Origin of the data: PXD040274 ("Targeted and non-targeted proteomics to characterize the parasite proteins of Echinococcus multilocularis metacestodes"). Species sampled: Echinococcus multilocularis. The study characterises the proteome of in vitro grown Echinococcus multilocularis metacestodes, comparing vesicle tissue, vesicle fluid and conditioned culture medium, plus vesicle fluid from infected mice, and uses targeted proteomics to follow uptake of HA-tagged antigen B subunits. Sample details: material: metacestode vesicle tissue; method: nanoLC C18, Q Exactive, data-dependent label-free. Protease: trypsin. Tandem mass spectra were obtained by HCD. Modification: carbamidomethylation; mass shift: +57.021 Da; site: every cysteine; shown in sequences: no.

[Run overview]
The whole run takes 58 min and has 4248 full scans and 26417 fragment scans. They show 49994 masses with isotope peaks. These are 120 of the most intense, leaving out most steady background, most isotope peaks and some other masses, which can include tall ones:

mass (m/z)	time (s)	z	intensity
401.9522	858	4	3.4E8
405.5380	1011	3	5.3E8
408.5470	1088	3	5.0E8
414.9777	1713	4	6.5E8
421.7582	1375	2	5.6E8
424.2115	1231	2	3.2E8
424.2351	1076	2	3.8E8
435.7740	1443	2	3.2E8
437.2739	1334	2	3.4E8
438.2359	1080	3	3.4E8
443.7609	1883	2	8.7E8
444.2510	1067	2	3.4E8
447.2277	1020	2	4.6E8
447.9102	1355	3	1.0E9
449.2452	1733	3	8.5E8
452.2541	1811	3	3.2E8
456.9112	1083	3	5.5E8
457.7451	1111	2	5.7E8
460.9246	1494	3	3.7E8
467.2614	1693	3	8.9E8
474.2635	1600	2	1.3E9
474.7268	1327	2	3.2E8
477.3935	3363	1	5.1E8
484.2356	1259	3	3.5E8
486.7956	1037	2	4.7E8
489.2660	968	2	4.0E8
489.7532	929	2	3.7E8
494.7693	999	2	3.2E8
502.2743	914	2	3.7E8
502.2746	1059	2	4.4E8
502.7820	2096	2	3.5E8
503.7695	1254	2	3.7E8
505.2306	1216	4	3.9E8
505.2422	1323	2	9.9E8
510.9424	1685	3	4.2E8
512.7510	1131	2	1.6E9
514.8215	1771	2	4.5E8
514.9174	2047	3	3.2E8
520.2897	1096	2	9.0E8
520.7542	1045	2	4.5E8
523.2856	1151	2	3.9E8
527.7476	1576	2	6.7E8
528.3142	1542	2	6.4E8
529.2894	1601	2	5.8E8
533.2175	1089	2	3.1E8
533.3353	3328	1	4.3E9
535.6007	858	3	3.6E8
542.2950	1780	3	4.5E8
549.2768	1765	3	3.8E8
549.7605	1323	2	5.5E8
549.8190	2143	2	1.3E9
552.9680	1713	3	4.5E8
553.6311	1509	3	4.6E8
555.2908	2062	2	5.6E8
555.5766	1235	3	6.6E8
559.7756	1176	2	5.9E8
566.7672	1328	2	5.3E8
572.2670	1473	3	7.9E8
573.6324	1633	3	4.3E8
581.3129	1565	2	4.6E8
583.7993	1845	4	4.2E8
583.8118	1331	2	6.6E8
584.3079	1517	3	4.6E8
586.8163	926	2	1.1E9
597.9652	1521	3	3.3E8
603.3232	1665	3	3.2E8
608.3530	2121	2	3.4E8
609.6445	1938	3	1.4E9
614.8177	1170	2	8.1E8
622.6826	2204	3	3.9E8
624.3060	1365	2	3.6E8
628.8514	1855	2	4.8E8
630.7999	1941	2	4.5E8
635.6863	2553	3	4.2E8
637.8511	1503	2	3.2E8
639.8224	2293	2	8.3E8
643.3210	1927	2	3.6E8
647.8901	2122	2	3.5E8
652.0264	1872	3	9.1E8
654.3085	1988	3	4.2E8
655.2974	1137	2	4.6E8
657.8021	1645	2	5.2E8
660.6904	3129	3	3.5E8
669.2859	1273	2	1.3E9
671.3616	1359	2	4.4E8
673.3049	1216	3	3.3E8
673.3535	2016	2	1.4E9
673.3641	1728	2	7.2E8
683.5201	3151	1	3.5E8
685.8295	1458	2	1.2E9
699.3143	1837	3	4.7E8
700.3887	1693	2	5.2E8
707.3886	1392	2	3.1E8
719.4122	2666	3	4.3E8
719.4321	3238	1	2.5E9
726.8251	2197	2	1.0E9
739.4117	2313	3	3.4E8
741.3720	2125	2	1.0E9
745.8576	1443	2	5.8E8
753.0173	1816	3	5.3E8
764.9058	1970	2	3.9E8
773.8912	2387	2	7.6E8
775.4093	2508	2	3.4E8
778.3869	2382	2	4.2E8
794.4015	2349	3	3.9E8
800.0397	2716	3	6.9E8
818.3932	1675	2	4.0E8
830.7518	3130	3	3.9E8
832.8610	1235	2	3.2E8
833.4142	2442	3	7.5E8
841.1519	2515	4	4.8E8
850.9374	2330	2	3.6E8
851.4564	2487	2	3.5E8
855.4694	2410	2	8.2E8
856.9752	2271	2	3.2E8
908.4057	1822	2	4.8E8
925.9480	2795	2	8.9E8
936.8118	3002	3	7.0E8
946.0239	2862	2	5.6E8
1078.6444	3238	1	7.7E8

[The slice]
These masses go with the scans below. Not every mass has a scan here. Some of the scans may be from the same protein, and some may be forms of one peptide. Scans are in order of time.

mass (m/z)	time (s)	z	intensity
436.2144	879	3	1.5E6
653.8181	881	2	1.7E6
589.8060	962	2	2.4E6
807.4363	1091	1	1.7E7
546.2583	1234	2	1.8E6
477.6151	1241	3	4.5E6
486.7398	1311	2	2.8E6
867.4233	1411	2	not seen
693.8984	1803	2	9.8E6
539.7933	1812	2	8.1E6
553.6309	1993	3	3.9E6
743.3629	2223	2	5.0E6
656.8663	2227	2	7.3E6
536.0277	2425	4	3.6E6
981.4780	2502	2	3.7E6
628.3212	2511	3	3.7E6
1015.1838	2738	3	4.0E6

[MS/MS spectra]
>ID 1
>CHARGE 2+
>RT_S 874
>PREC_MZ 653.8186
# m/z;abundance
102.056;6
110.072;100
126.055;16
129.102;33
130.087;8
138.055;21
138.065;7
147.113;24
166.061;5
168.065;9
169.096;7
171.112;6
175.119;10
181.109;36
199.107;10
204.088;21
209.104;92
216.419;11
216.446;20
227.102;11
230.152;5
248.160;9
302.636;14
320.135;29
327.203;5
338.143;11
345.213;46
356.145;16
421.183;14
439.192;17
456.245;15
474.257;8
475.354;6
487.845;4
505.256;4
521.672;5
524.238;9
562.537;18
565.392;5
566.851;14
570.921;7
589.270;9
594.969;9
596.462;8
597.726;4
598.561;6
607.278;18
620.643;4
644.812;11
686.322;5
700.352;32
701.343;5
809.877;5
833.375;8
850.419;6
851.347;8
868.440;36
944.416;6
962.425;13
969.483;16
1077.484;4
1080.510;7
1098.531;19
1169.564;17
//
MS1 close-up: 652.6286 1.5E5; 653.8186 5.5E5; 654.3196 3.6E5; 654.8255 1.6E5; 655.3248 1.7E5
Match: HAETPAPEEPTK
Estimated confidence: 99%
Source protein: p30 dbc protein (A0A068Y9Q0)
Labelled peaks: {"y1 +K": 147.113, "y2 +T": 248.160, "y3 +P": 345.213, "y4 +E": 474.257, "y6 +PE": 700.352, "y8 +PA": 868.440, "y9 +T": 969.483, "y10 +E": 1098.531, "y11 +A": 1169.564, "b2 +HA": 209.104, "b3 +E": 338.143, "b4 +T": 439.192, "b6 +PA": 607.278, "b8 +PE": 833.375, "b9 +E": 962.425, "y1-H2O": 129.102, "y1-NH3": 130.087, "y2-H2O": 230.152, "y3-H2O": 327.203, "y4-H2O": 456.245, "y8-H2O": 850.419, "y10-H2O": 1080.510, "b3-H2O": 320.135, "b4-H2O": 421.183, "b6-H2O": 589.270, "b7-H2O": 686.322, "b9-H2O": 944.416, "a2": 181.109, "precursor-H2O^2+": 644.812, "int. PA": 169.096, "int. TP-CO": 171.112, "int. TP": 199.107, "int. PE": 227.102, "int. PEE": 356.145, "int. PAPEE": 524.238, "immonium E": 102.056, "immonium H": 110.072}

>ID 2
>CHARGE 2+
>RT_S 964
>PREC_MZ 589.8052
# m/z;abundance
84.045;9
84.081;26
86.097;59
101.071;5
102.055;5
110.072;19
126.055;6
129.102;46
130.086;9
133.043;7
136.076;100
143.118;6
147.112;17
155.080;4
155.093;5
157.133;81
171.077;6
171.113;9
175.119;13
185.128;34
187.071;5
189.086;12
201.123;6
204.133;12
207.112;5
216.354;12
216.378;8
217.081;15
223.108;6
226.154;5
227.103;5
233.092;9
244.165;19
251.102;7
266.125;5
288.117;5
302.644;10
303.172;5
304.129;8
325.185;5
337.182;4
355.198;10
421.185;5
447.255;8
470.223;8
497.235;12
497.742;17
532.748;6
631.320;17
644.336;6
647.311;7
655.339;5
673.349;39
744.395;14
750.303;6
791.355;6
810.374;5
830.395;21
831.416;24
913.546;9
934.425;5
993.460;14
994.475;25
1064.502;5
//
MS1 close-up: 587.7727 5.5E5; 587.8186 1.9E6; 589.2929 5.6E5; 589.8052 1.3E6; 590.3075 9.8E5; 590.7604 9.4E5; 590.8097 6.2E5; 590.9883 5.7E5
Match: AIYSAPEKDGK
Estimated confidence: 99%
Source protein: p30 dbc protein (A0A068Y9Q0)
Labelled peaks: {"y1 +K": 147.112, "y2 +G": 204.133, "y4 +KD": 447.255, "y6 +PE": 673.349, "y6^2+": 337.182, "y7 +A": 744.395, "y8 +S": 831.416, "y9 +Y": 994.475, "y9^2+": 497.742, "b2 +AI": 185.128, "y1-H2O": 129.102, "y1-NH3": 130.086, "y6-H2O": 655.339, "a2": 157.133, "int. YS-CO": 223.108, "int. PE": 227.103, "int. YS-H2O": 233.092, "int. YS": 251.102, "int. PEK": 355.198, "int. PEKD": 470.223, "immonium E-H2O": 84.045, "immonium K-NH3": 84.081, "immonium L/I": 86.097, "immonium E": 102.055, "immonium Y": 136.076}

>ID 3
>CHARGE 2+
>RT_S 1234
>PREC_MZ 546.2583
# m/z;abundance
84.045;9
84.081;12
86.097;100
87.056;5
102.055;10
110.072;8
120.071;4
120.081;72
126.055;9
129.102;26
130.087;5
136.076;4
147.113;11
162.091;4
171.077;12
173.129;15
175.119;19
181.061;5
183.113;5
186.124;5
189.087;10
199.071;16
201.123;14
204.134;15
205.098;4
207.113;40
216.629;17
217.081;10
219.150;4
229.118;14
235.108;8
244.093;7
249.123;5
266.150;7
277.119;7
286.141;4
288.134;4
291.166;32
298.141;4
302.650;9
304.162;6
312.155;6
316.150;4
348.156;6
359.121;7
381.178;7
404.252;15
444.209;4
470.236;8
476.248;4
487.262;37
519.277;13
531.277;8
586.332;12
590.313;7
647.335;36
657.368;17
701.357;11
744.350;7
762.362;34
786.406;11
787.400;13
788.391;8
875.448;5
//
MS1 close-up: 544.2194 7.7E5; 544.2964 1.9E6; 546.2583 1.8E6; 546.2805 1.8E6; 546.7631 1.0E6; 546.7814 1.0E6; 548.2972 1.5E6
Match: ESLDGADLSGK
Estimated confidence: 90%
Source protein: p30 dbc protein (A0A068Y9Q0)
Labelled peaks: {"y1 +K": 147.113, "y2 +G": 204.134, "y3 +S": 291.166, "y4 +L": 404.252, "y5 +D": 519.277, "y6 +A": 590.313, "y7 +G": 647.335, "y8 +D": 762.362, "y9 +L": 875.448, "b2 +ES": 217.081, "y1-H2O": 129.102, "y1-NH3": 130.087, "y2-H2O": 186.124, "y8-H2O": 744.350, "b2-H2O": 199.071, "b3-H2O": 312.155, "a1": 102.055, "a2": 189.087, "int. DGA": 244.093, "int. LDG": 286.141, "int. SLD-H2O": 298.141, "int. SLD": 316.150, "int. DGAD": 359.121, "immonium E-H2O": 84.045, "immonium K-NH3": 84.081, "immonium L/I": 86.097}

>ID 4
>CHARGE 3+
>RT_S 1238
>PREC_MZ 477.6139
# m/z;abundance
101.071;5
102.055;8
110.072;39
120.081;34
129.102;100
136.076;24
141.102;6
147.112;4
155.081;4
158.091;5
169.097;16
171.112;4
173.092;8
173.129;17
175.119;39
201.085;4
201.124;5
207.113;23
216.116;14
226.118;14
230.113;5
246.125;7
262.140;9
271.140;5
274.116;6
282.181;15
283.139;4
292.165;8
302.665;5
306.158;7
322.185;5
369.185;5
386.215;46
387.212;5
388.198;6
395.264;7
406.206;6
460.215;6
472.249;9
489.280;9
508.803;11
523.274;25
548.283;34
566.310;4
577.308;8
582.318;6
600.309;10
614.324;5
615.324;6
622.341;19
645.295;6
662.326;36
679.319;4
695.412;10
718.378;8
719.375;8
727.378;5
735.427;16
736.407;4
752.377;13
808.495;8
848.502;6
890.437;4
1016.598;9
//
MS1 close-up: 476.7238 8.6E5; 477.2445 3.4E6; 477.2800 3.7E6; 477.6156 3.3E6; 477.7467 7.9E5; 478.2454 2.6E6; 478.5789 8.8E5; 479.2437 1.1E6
Match: LGDKPAILVHPNR picked at isotope +1
Estimated confidence: 99%
Source protein: p30 dbc protein (A0A068Y9Q0)
Labelled peaks: {"y1 +R": 175.119, "y3 +PN": 386.215, "y4 +H": 523.274, "y4^2+": 262.140, "y5 +V": 622.341, "y6 +L": 735.427, "y7 +I": 848.502, "y9 +PA": 1016.598, "y9^2+": 508.803, "b2 +LG": 171.112, "b6": 582.318, "b7 +I": 695.412, "b8 +L": 808.495, "y1-NH3": 158.091, "y3-NH3": 369.185, "int. PAI": 282.181, "int. PAIL": 395.264, "immonium H": 110.072}

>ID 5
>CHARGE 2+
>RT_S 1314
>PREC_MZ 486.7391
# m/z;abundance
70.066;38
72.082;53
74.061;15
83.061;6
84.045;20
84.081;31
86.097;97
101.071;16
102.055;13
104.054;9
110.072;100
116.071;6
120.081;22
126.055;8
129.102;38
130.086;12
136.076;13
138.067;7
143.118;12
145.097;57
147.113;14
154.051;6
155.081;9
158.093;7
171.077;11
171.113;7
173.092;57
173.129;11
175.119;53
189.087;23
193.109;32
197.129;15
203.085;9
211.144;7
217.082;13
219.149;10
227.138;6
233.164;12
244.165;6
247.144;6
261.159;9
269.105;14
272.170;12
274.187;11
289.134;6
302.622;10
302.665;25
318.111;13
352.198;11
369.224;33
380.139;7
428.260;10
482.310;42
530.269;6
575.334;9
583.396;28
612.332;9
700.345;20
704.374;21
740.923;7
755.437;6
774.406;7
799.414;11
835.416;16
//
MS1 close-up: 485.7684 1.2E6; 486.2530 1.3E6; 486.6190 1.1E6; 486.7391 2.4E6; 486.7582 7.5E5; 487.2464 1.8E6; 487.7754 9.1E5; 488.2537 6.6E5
Match: HMELGVMR
Estimated confidence: 99%
Source protein: Proteasome subunit alpha type (EmuJ_000682300, A0A068Y446)
Labelled peaks: {"y1 +R": 175.119, "y5": 575.334, "y6 +E": 704.374, "y7 +M": 835.416, "b2 +HM": 269.105, "y1-NH3": 158.093, "y2-NH3": 289.134, "b3-H2O": 380.139, "immonium V": 72.082, "immonium E-H2O": 84.045, "immonium L/I": 86.097, "immonium E": 102.055, "immonium M": 104.054, "immonium H": 110.072}

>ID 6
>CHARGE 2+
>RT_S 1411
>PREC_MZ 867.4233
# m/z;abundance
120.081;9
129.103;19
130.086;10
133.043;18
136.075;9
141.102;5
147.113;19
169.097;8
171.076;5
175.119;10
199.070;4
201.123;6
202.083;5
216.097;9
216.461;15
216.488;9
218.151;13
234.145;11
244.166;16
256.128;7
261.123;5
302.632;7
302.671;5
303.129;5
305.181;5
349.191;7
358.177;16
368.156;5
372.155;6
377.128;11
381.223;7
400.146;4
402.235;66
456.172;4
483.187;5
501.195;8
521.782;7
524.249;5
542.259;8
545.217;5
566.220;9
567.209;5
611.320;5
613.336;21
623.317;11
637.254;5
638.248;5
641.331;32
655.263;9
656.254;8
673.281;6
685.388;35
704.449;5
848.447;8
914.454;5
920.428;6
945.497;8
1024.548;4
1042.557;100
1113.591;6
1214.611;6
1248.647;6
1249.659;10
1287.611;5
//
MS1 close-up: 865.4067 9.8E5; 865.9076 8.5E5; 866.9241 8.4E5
Match: ESSNTTAPPYPSVPASK picked at isotope +1
Estimated confidence: 99%
Source protein: Secretory carrier-associated membrane protein (EmuJ_001016100, A0A068YJU6)
Labelled peaks: {"y1 +K": 147.113, "y2 +S": 234.145, "y3 +A": 305.181, "y4 +P": 402.235, "y7 +PSV": 685.388, "y8 +Y": 848.447, "y9 +P": 945.497, "y10 +P": 1042.557, "y10^2+": 521.782, "y11 +A": 1113.591, "y1-H2O": 129.103, "y1-NH3": 130.086, "y10-H2O": 1024.548, "b2-H2O": 199.070, "b4-H2O": 400.146, "b5-H2O": 501.195, "b7-H2O": 673.281, "int. AP-CO": 141.102, "int. AP": 169.097, "int. SN": 202.083, "int. NT": 216.097, "int. PAS": 256.128, "int. PY": 261.123, "int. SNT": 303.129, "int. PPY": 358.177, "int. PPYPS": 542.259, "int. PPYPSV": 641.331, "immonium Y": 136.075}

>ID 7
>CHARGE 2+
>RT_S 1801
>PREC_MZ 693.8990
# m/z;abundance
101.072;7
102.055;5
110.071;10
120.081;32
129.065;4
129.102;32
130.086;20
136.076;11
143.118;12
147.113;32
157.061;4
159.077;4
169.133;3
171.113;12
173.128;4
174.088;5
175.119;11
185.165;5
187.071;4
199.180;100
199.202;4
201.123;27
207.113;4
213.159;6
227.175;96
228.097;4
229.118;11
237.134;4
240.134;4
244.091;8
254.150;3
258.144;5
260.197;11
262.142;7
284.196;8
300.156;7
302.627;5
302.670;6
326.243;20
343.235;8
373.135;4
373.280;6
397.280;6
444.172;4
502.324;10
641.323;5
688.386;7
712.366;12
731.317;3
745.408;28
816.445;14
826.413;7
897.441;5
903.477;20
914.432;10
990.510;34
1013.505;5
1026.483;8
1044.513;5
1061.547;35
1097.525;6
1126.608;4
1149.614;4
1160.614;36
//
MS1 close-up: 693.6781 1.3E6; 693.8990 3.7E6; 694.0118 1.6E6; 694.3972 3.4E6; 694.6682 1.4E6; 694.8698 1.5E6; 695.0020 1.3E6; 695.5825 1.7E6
Match: IIVASSAGGEELLK
Estimated confidence: 99%
Source protein: p30 dbc protein (A0A068Y9Q0)
Labelled peaks: {"y1 +K": 147.113, "y2 +L": 260.197, "y3 +L": 373.280, "y4 +E": 502.324, "y6 +GE": 688.386, "y7 +G": 745.408, "y8 +A": 816.445, "y9 +S": 903.477, "y10 +S": 990.510, "y11 +A": 1061.547, "y12 +V": 1160.614, "b2 +II": 227.175, "b3 +V": 326.243, "b4 +A": 397.280, "y1-H2O": 129.102, "y1-NH3": 130.086, "y11-NH3": 1044.513, "a2": 199.180, "int. AG-CO": 101.072, "int. AG": 129.065, "int. VA-CO": 143.118, "int. AS": 159.077, "int. VA": 171.113, "int. IV-CO": 185.165, "int. GE": 187.071, "int. IV": 213.159, "int. VAS-H2O": 240.134, "int. GGE": 244.091, "int. VAS": 258.144, "int. IVA": 284.196, "int. GGEE": 373.135, "immonium E": 102.055}

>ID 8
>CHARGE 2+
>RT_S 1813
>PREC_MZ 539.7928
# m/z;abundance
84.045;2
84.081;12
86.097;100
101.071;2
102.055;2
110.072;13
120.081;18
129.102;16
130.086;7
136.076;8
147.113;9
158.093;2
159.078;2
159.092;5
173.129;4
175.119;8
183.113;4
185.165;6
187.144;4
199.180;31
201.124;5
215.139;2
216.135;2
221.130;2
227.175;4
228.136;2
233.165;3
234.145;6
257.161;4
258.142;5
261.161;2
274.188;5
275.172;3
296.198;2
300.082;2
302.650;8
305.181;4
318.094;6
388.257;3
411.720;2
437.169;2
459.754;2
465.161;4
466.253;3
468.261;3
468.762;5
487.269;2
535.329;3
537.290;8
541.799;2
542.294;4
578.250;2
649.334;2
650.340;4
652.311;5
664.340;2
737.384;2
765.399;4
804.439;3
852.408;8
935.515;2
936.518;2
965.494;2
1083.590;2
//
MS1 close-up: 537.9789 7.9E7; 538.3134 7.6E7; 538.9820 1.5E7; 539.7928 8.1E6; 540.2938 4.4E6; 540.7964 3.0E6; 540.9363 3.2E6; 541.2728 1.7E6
Match: LIDSDFLQK
Estimated confidence: 99%
Source protein: Expressed conserved protein (EmuJ_000765700, A0A068Y6F3)
Labelled peaks: {"y1 +K": 147.113, "y2 +Q": 275.172, "y3 +L": 388.257, "y4 +F": 535.329, "y5 +D": 650.340, "y6 +S": 737.384, "y7 +D": 852.408, "y8 +I": 965.494, "b2 +LI": 227.175, "y1-H2O": 129.102, "y1-NH3": 130.086, "y2-H2O": 257.161, "y2-NH3": 258.142, "a2": 199.180, "int. FL-CO": 233.165, "int. FL": 261.161, "int. DSD-H2O": 300.082, "int. DSD": 318.094, "int. DSDF": 465.161, "immonium Q-NH3": 84.045, "immonium K-NH3": 84.081, "immonium L/I": 86.097, "immonium Q": 101.071, "immonium F": 120.081}

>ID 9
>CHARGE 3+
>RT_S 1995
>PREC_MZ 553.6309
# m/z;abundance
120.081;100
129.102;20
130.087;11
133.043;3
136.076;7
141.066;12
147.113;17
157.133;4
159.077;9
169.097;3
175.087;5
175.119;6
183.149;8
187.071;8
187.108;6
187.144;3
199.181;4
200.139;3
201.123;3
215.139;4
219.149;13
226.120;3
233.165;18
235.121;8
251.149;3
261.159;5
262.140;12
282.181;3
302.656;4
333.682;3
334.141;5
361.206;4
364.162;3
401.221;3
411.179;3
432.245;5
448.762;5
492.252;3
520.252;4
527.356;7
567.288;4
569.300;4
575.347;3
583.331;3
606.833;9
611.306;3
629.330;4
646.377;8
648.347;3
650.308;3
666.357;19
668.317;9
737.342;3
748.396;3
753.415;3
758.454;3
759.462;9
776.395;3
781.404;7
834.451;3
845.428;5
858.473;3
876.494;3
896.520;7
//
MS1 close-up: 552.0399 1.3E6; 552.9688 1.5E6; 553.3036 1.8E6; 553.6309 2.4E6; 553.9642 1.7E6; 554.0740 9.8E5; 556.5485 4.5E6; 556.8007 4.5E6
Match: ADFITSQHLATLVDK
Estimated confidence: 99%
Source protein: Expressed conserved protein (EmuJ_000765700, A0A068Y6F3)
Labelled peaks: {"y1 +K": 147.113, "y2 +D": 262.140, "y3 +V": 361.206, "y6 +ATL": 646.377, "y7 +L": 759.462, "y8 +H": 896.520, "y8^2+": 448.762, "y11^2+ +TSQ": 606.833, "b2 +AD": 187.071, "b3 +F": 334.141, "y1-H2O": 129.102, "y1-NH3": 130.087, "a2": 159.077, "int. IT-CO": 187.144, "int. IT": 215.139, "int. FI-CO": 233.165, "int. HL": 251.149, "int. FI": 261.159, "immonium F": 120.081}

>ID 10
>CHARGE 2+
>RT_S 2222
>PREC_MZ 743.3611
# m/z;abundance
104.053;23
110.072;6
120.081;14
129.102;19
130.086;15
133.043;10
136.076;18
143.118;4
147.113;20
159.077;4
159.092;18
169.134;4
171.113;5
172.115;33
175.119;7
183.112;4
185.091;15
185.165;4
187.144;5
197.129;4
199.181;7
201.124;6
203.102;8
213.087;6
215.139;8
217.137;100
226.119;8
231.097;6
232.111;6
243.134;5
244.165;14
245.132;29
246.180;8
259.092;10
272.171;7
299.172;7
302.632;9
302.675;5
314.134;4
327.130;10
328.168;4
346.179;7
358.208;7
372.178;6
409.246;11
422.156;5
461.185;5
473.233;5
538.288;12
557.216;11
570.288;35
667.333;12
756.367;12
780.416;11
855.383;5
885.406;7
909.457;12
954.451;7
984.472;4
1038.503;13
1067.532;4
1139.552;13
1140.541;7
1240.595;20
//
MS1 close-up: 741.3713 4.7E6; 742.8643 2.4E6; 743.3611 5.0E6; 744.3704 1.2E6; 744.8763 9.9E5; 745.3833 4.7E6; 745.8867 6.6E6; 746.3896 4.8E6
Match: MLTTEEIEEYVK picked at isotope +1
Estimated confidence: 99%
Source protein: Proteasome subunit alpha type (EmuJ_000682300, A0A068Y446)
Labelled peaks: {"y1 +K": 147.113, "y2 +V": 246.180, "y3 +Y": 409.246, "y4 +E": 538.288, "y5 +E": 667.333, "y6 +I": 780.416, "y7 +E": 909.457, "y8 +E": 1038.503, "y9 +T": 1139.552, "y10 +T": 1240.595, "b2 +ML": 245.132, "b3 +T": 346.179, "y1-H2O": 129.102, "y1-NH3": 130.086, "b3-H2O": 328.168, "a2": 217.137, "int. TT-H2O": 185.091, "int. LT-CO": 187.144, "int. LT-H2O": 197.129, "int. TT": 203.102, "int. TE-H2O": 213.087, "int. LT": 215.139, "int. TE": 231.097, "int. EI": 243.134, "int. EE": 259.092, "int. EEI": 372.178, "int. EEY": 422.156, "immonium M": 104.053, "immonium Y": 136.076}

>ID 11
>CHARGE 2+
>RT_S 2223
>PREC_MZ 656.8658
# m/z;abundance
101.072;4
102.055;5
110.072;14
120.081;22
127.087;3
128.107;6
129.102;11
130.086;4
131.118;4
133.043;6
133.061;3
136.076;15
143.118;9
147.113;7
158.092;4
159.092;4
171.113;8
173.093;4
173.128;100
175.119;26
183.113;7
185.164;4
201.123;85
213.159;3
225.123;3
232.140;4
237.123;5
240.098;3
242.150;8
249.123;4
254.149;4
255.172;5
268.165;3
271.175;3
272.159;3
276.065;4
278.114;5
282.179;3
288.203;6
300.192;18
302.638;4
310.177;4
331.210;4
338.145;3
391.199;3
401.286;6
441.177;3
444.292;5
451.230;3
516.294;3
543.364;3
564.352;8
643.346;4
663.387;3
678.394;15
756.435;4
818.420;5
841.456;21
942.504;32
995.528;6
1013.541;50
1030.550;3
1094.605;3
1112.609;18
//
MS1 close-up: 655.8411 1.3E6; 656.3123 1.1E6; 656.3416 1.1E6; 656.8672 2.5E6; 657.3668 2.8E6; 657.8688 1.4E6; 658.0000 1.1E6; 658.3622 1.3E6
Match: SLVATYNYLLR
Estimated confidence: 99%
Source protein: p30 dbc protein (A0A068Y9Q0)
Labelled peaks: {"y1 +R": 175.119, "y2 +L": 288.203, "y3 +L": 401.286, "y4 +Y": 564.352, "y5 +N": 678.394, "y6 +Y": 841.456, "y7 +T": 942.504, "y8 +A": 1013.541, "y9 +V": 1112.609, "b2 +SL": 201.123, "b3 +V": 300.192, "y1-NH3": 158.092, "y2-NH3": 271.175, "y8-H2O": 995.528, "y9-H2O": 1094.605, "b2-H2O": 183.113, "b3-H2O": 282.179, "a2": 173.128, "int. VA-CO": 143.118, "int. VA": 171.113, "int. AT": 173.093, "int. LV-CO": 185.164, "int. LV": 213.159, "int. VAT-H2O": 254.149, "int. VAT": 272.159, "int. YN": 278.114, "int. NYL": 391.199, "int. YNY": 441.177, "immonium Y": 136.076}

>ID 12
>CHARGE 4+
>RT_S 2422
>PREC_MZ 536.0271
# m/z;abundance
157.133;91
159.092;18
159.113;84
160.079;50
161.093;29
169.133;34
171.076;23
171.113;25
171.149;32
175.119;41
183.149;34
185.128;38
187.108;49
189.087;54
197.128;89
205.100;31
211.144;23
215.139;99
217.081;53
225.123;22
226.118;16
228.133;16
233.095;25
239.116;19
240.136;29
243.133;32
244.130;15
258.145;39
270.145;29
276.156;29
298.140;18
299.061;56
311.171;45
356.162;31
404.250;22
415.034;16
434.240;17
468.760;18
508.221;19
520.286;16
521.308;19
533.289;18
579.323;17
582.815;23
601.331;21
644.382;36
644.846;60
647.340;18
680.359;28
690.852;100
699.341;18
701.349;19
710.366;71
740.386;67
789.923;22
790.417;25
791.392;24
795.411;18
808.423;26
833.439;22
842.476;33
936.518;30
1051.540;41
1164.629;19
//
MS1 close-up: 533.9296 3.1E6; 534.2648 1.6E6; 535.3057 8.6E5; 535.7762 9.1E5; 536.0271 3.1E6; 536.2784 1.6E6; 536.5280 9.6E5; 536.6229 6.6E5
Match: ELMTSVVSEIDKQFEKEK picked at isotope +1
Estimated confidence: 99%
Source protein: p30 dbc protein (A0A068Y9Q0)
Labelled peaks: {"y2 +EK": 276.156, "y3 +K": 404.250, "y4 +E": 533.289, "y5 +F": 680.359, "y6 +Q": 808.423, "y6^3+": 270.145, "y7 +K": 936.518, "y7^2+": 468.760, "y8 +D": 1051.540, "y9 +I": 1164.629, "y9^2+": 582.815, "y10^2+ +E": 647.340, "y11^2+ +S": 690.852, "y12^2+ +V": 740.386, "y13^2+ +V": 789.923, "y14^2+ +S": 833.439, "b2 +EL": 243.133, "y2-H2O": 258.145, "y6-H2O": 790.417, "y6-NH3": 791.392, "b2-H2O": 225.123, "b3-H2O": 356.162, "a2": 215.139}

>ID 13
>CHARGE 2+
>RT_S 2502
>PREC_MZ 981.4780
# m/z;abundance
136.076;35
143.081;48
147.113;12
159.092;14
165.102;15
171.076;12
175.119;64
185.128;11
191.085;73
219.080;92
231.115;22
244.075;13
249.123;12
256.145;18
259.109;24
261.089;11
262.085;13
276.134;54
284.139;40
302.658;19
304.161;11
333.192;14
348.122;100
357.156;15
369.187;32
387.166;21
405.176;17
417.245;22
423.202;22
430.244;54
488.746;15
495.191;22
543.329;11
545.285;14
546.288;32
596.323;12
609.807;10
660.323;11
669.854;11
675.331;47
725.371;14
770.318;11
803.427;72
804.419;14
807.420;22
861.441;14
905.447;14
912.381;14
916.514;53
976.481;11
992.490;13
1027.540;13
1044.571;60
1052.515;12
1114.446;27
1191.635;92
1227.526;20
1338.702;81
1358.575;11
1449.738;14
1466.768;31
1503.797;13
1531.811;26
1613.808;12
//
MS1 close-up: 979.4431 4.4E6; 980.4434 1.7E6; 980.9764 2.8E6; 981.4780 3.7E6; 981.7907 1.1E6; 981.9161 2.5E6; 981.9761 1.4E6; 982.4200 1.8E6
Match: SMEFQFFQIKEELER picked at isotope +1
Estimated confidence: 99%
Source protein: p30 dbc protein (A0A068Y9Q0)
Labelled peaks: {"y1 +R": 175.119, "y2 +E": 304.161, "y3 +L": 417.245, "y4 +E": 546.288, "y5 +E": 675.331, "y6 +K": 803.427, "y7 +I": 916.514, "y8 +Q": 1044.571, "y9 +F": 1191.635, "y9^2+": 596.323, "y10 +F": 1338.702, "y10^2+": 669.854, "y11 +Q": 1466.768, "y12^2+ +F": 807.420, "b2 +SM": 219.080, "b3 +E": 348.122, "b4 +F": 495.191, "b6 +QF": 770.318, "y8-NH3": 1027.540, "y11-NH3": 1449.738, "y11-NH3^2+": 725.371, "a2": 191.085, "int. ME": 261.089, "int. FQ": 276.134, "int. EFQ-H2O": 387.166, "int. EFQ": 405.176, "int. FQF": 423.202}

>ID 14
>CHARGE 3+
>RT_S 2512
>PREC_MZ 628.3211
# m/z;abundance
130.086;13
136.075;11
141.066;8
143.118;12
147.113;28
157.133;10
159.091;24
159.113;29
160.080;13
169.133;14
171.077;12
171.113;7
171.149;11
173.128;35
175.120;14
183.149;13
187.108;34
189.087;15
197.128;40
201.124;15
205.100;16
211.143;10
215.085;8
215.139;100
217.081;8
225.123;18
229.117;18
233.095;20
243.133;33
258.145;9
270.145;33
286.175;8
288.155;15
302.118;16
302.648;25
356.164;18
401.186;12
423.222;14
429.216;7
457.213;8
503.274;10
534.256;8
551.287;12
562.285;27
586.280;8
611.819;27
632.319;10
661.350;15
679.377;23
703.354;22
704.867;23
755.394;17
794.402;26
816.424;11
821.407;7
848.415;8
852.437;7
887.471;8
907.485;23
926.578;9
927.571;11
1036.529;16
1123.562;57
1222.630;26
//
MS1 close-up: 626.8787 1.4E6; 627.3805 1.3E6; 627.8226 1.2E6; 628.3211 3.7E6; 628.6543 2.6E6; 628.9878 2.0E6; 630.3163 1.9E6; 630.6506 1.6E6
Match: ELMTSVVSEIDKQFEK
Estimated confidence: 99%
Source protein: p30 dbc protein (A0A068Y9Q0)
Labelled peaks: {"y1 +K": 147.113, "y3 +FE": 423.222, "y4 +Q": 551.287, "y5 +K": 679.377, "y6 +D": 794.402, "y7 +I": 907.485, "y8 +E": 1036.529, "y9 +S": 1123.562, "y9^2+": 562.285, "y10 +V": 1222.630, "y10^2+": 611.819, "y11^2+ +V": 661.350, "y12^2+ +S": 704.867, "y13^2+ +T": 755.394, "b2 +EL": 243.133, "y1-NH3": 130.086, "y2-H2O": 258.145, "y4-NH3": 534.256, "b2-H2O": 225.123, "b3-H2O": 356.164, "b4-H2O": 457.213, "a2": 215.139, "int. SV-CO": 159.113, "int. TS-H2O": 171.077, "int. SV": 187.108, "int. TS": 189.087, "int. ID-CO": 201.124, "int. MT-CO": 205.100, "int. MT-H2O": 215.085, "int. SE": 217.081, "int. ID": 229.117, "int. MT": 233.095, "int. TSV-H2O": 270.145, "int. SVV": 286.175, "int. TSV": 288.155}

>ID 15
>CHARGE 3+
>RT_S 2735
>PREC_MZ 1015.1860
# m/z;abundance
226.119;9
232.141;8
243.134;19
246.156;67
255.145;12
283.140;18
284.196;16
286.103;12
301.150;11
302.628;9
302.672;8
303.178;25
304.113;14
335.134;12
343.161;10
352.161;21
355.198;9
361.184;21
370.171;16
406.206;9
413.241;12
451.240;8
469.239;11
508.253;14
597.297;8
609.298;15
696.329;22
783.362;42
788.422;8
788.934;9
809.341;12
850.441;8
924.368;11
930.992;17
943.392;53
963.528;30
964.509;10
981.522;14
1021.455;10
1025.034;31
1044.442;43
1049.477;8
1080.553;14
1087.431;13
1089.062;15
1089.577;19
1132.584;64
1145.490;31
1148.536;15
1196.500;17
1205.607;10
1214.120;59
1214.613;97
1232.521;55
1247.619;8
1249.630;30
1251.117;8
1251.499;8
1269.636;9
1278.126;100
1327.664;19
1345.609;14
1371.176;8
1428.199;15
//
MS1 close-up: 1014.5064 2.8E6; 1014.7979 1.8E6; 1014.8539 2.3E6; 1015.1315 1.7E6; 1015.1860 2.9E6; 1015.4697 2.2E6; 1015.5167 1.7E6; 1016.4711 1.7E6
Match: unidentified

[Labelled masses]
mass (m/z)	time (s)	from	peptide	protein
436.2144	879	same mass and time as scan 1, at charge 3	HAETPAPEEPTK	p30 dbc protein (A0A068Y9Q0)
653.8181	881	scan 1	HAETPAPEEPTK	p30 dbc protein (A0A068Y9Q0)
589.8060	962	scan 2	AIYSAPEKDGK	p30 dbc protein (A0A068Y9Q0)
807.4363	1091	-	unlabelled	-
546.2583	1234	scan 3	ESLDGADLSGK	p30 dbc protein (A0A068Y9Q0)
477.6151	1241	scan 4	LGDKPAILVHPNR picked at isotope +1	p30 dbc protein (A0A068Y9Q0)
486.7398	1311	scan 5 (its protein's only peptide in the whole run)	HMELGVMR	Proteasome subunit alpha type (A0A068Y446) (rests on one peptide)
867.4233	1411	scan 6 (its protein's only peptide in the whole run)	ESSNTTAPPYPSVPASK picked at isotope +1	Secretory carrier-associated membrane protein (A0A068YJU6) (rests on one peptide)
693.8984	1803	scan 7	IIVASSAGGEELLK	p30 dbc protein (A0A068Y9Q0)
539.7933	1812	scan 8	LIDSDFLQK	Expressed conserved protein (A0A068Y6F3)
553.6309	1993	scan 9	ADFITSQHLATLVDK	Expressed conserved protein (A0A068Y6F3)
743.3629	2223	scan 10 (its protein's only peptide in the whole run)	MLTTEEIEEYVK picked at isotope +1	Proteasome subunit alpha type (A0A068Y446) (rests on one peptide)
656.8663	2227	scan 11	SLVATYNYLLR	p30 dbc protein (A0A068Y9Q0)
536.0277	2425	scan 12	ELMTSVVSEIDKQFEKEK picked at isotope +1	p30 dbc protein (A0A068Y9Q0)
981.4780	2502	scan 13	SMEFQFFQIKEELER picked at isotope +1	p30 dbc protein (A0A068Y9Q0)
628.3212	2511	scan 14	ELMTSVVSEIDKQFEK	p30 dbc protein (A0A068Y9Q0)
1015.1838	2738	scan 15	unlabelled	-

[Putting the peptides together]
- Scans 1, 2, 3, 4, 7, 11, 12, 13 and 14: 9 peptides of p30 dbc protein (A0A068Y9Q0). These scans cover residues 441-452, 497-509, 563-573, 720-733, 744-758, 796-806, 810-827 and 845-855 of its 891 residues.
- Scans 5 and 10: 2 peptides of Proteasome subunit alpha type (EmuJ_000682300, A0A068Y446). These scans cover residues 207-214 and 230-241 of its 267 residues.
- Scans 8 and 9: 2 peptides of Expressed conserved protein (EmuJ_000765700, A0A068Y6F3). These scans cover residues 120-128 and 300-314 of its 399 residues.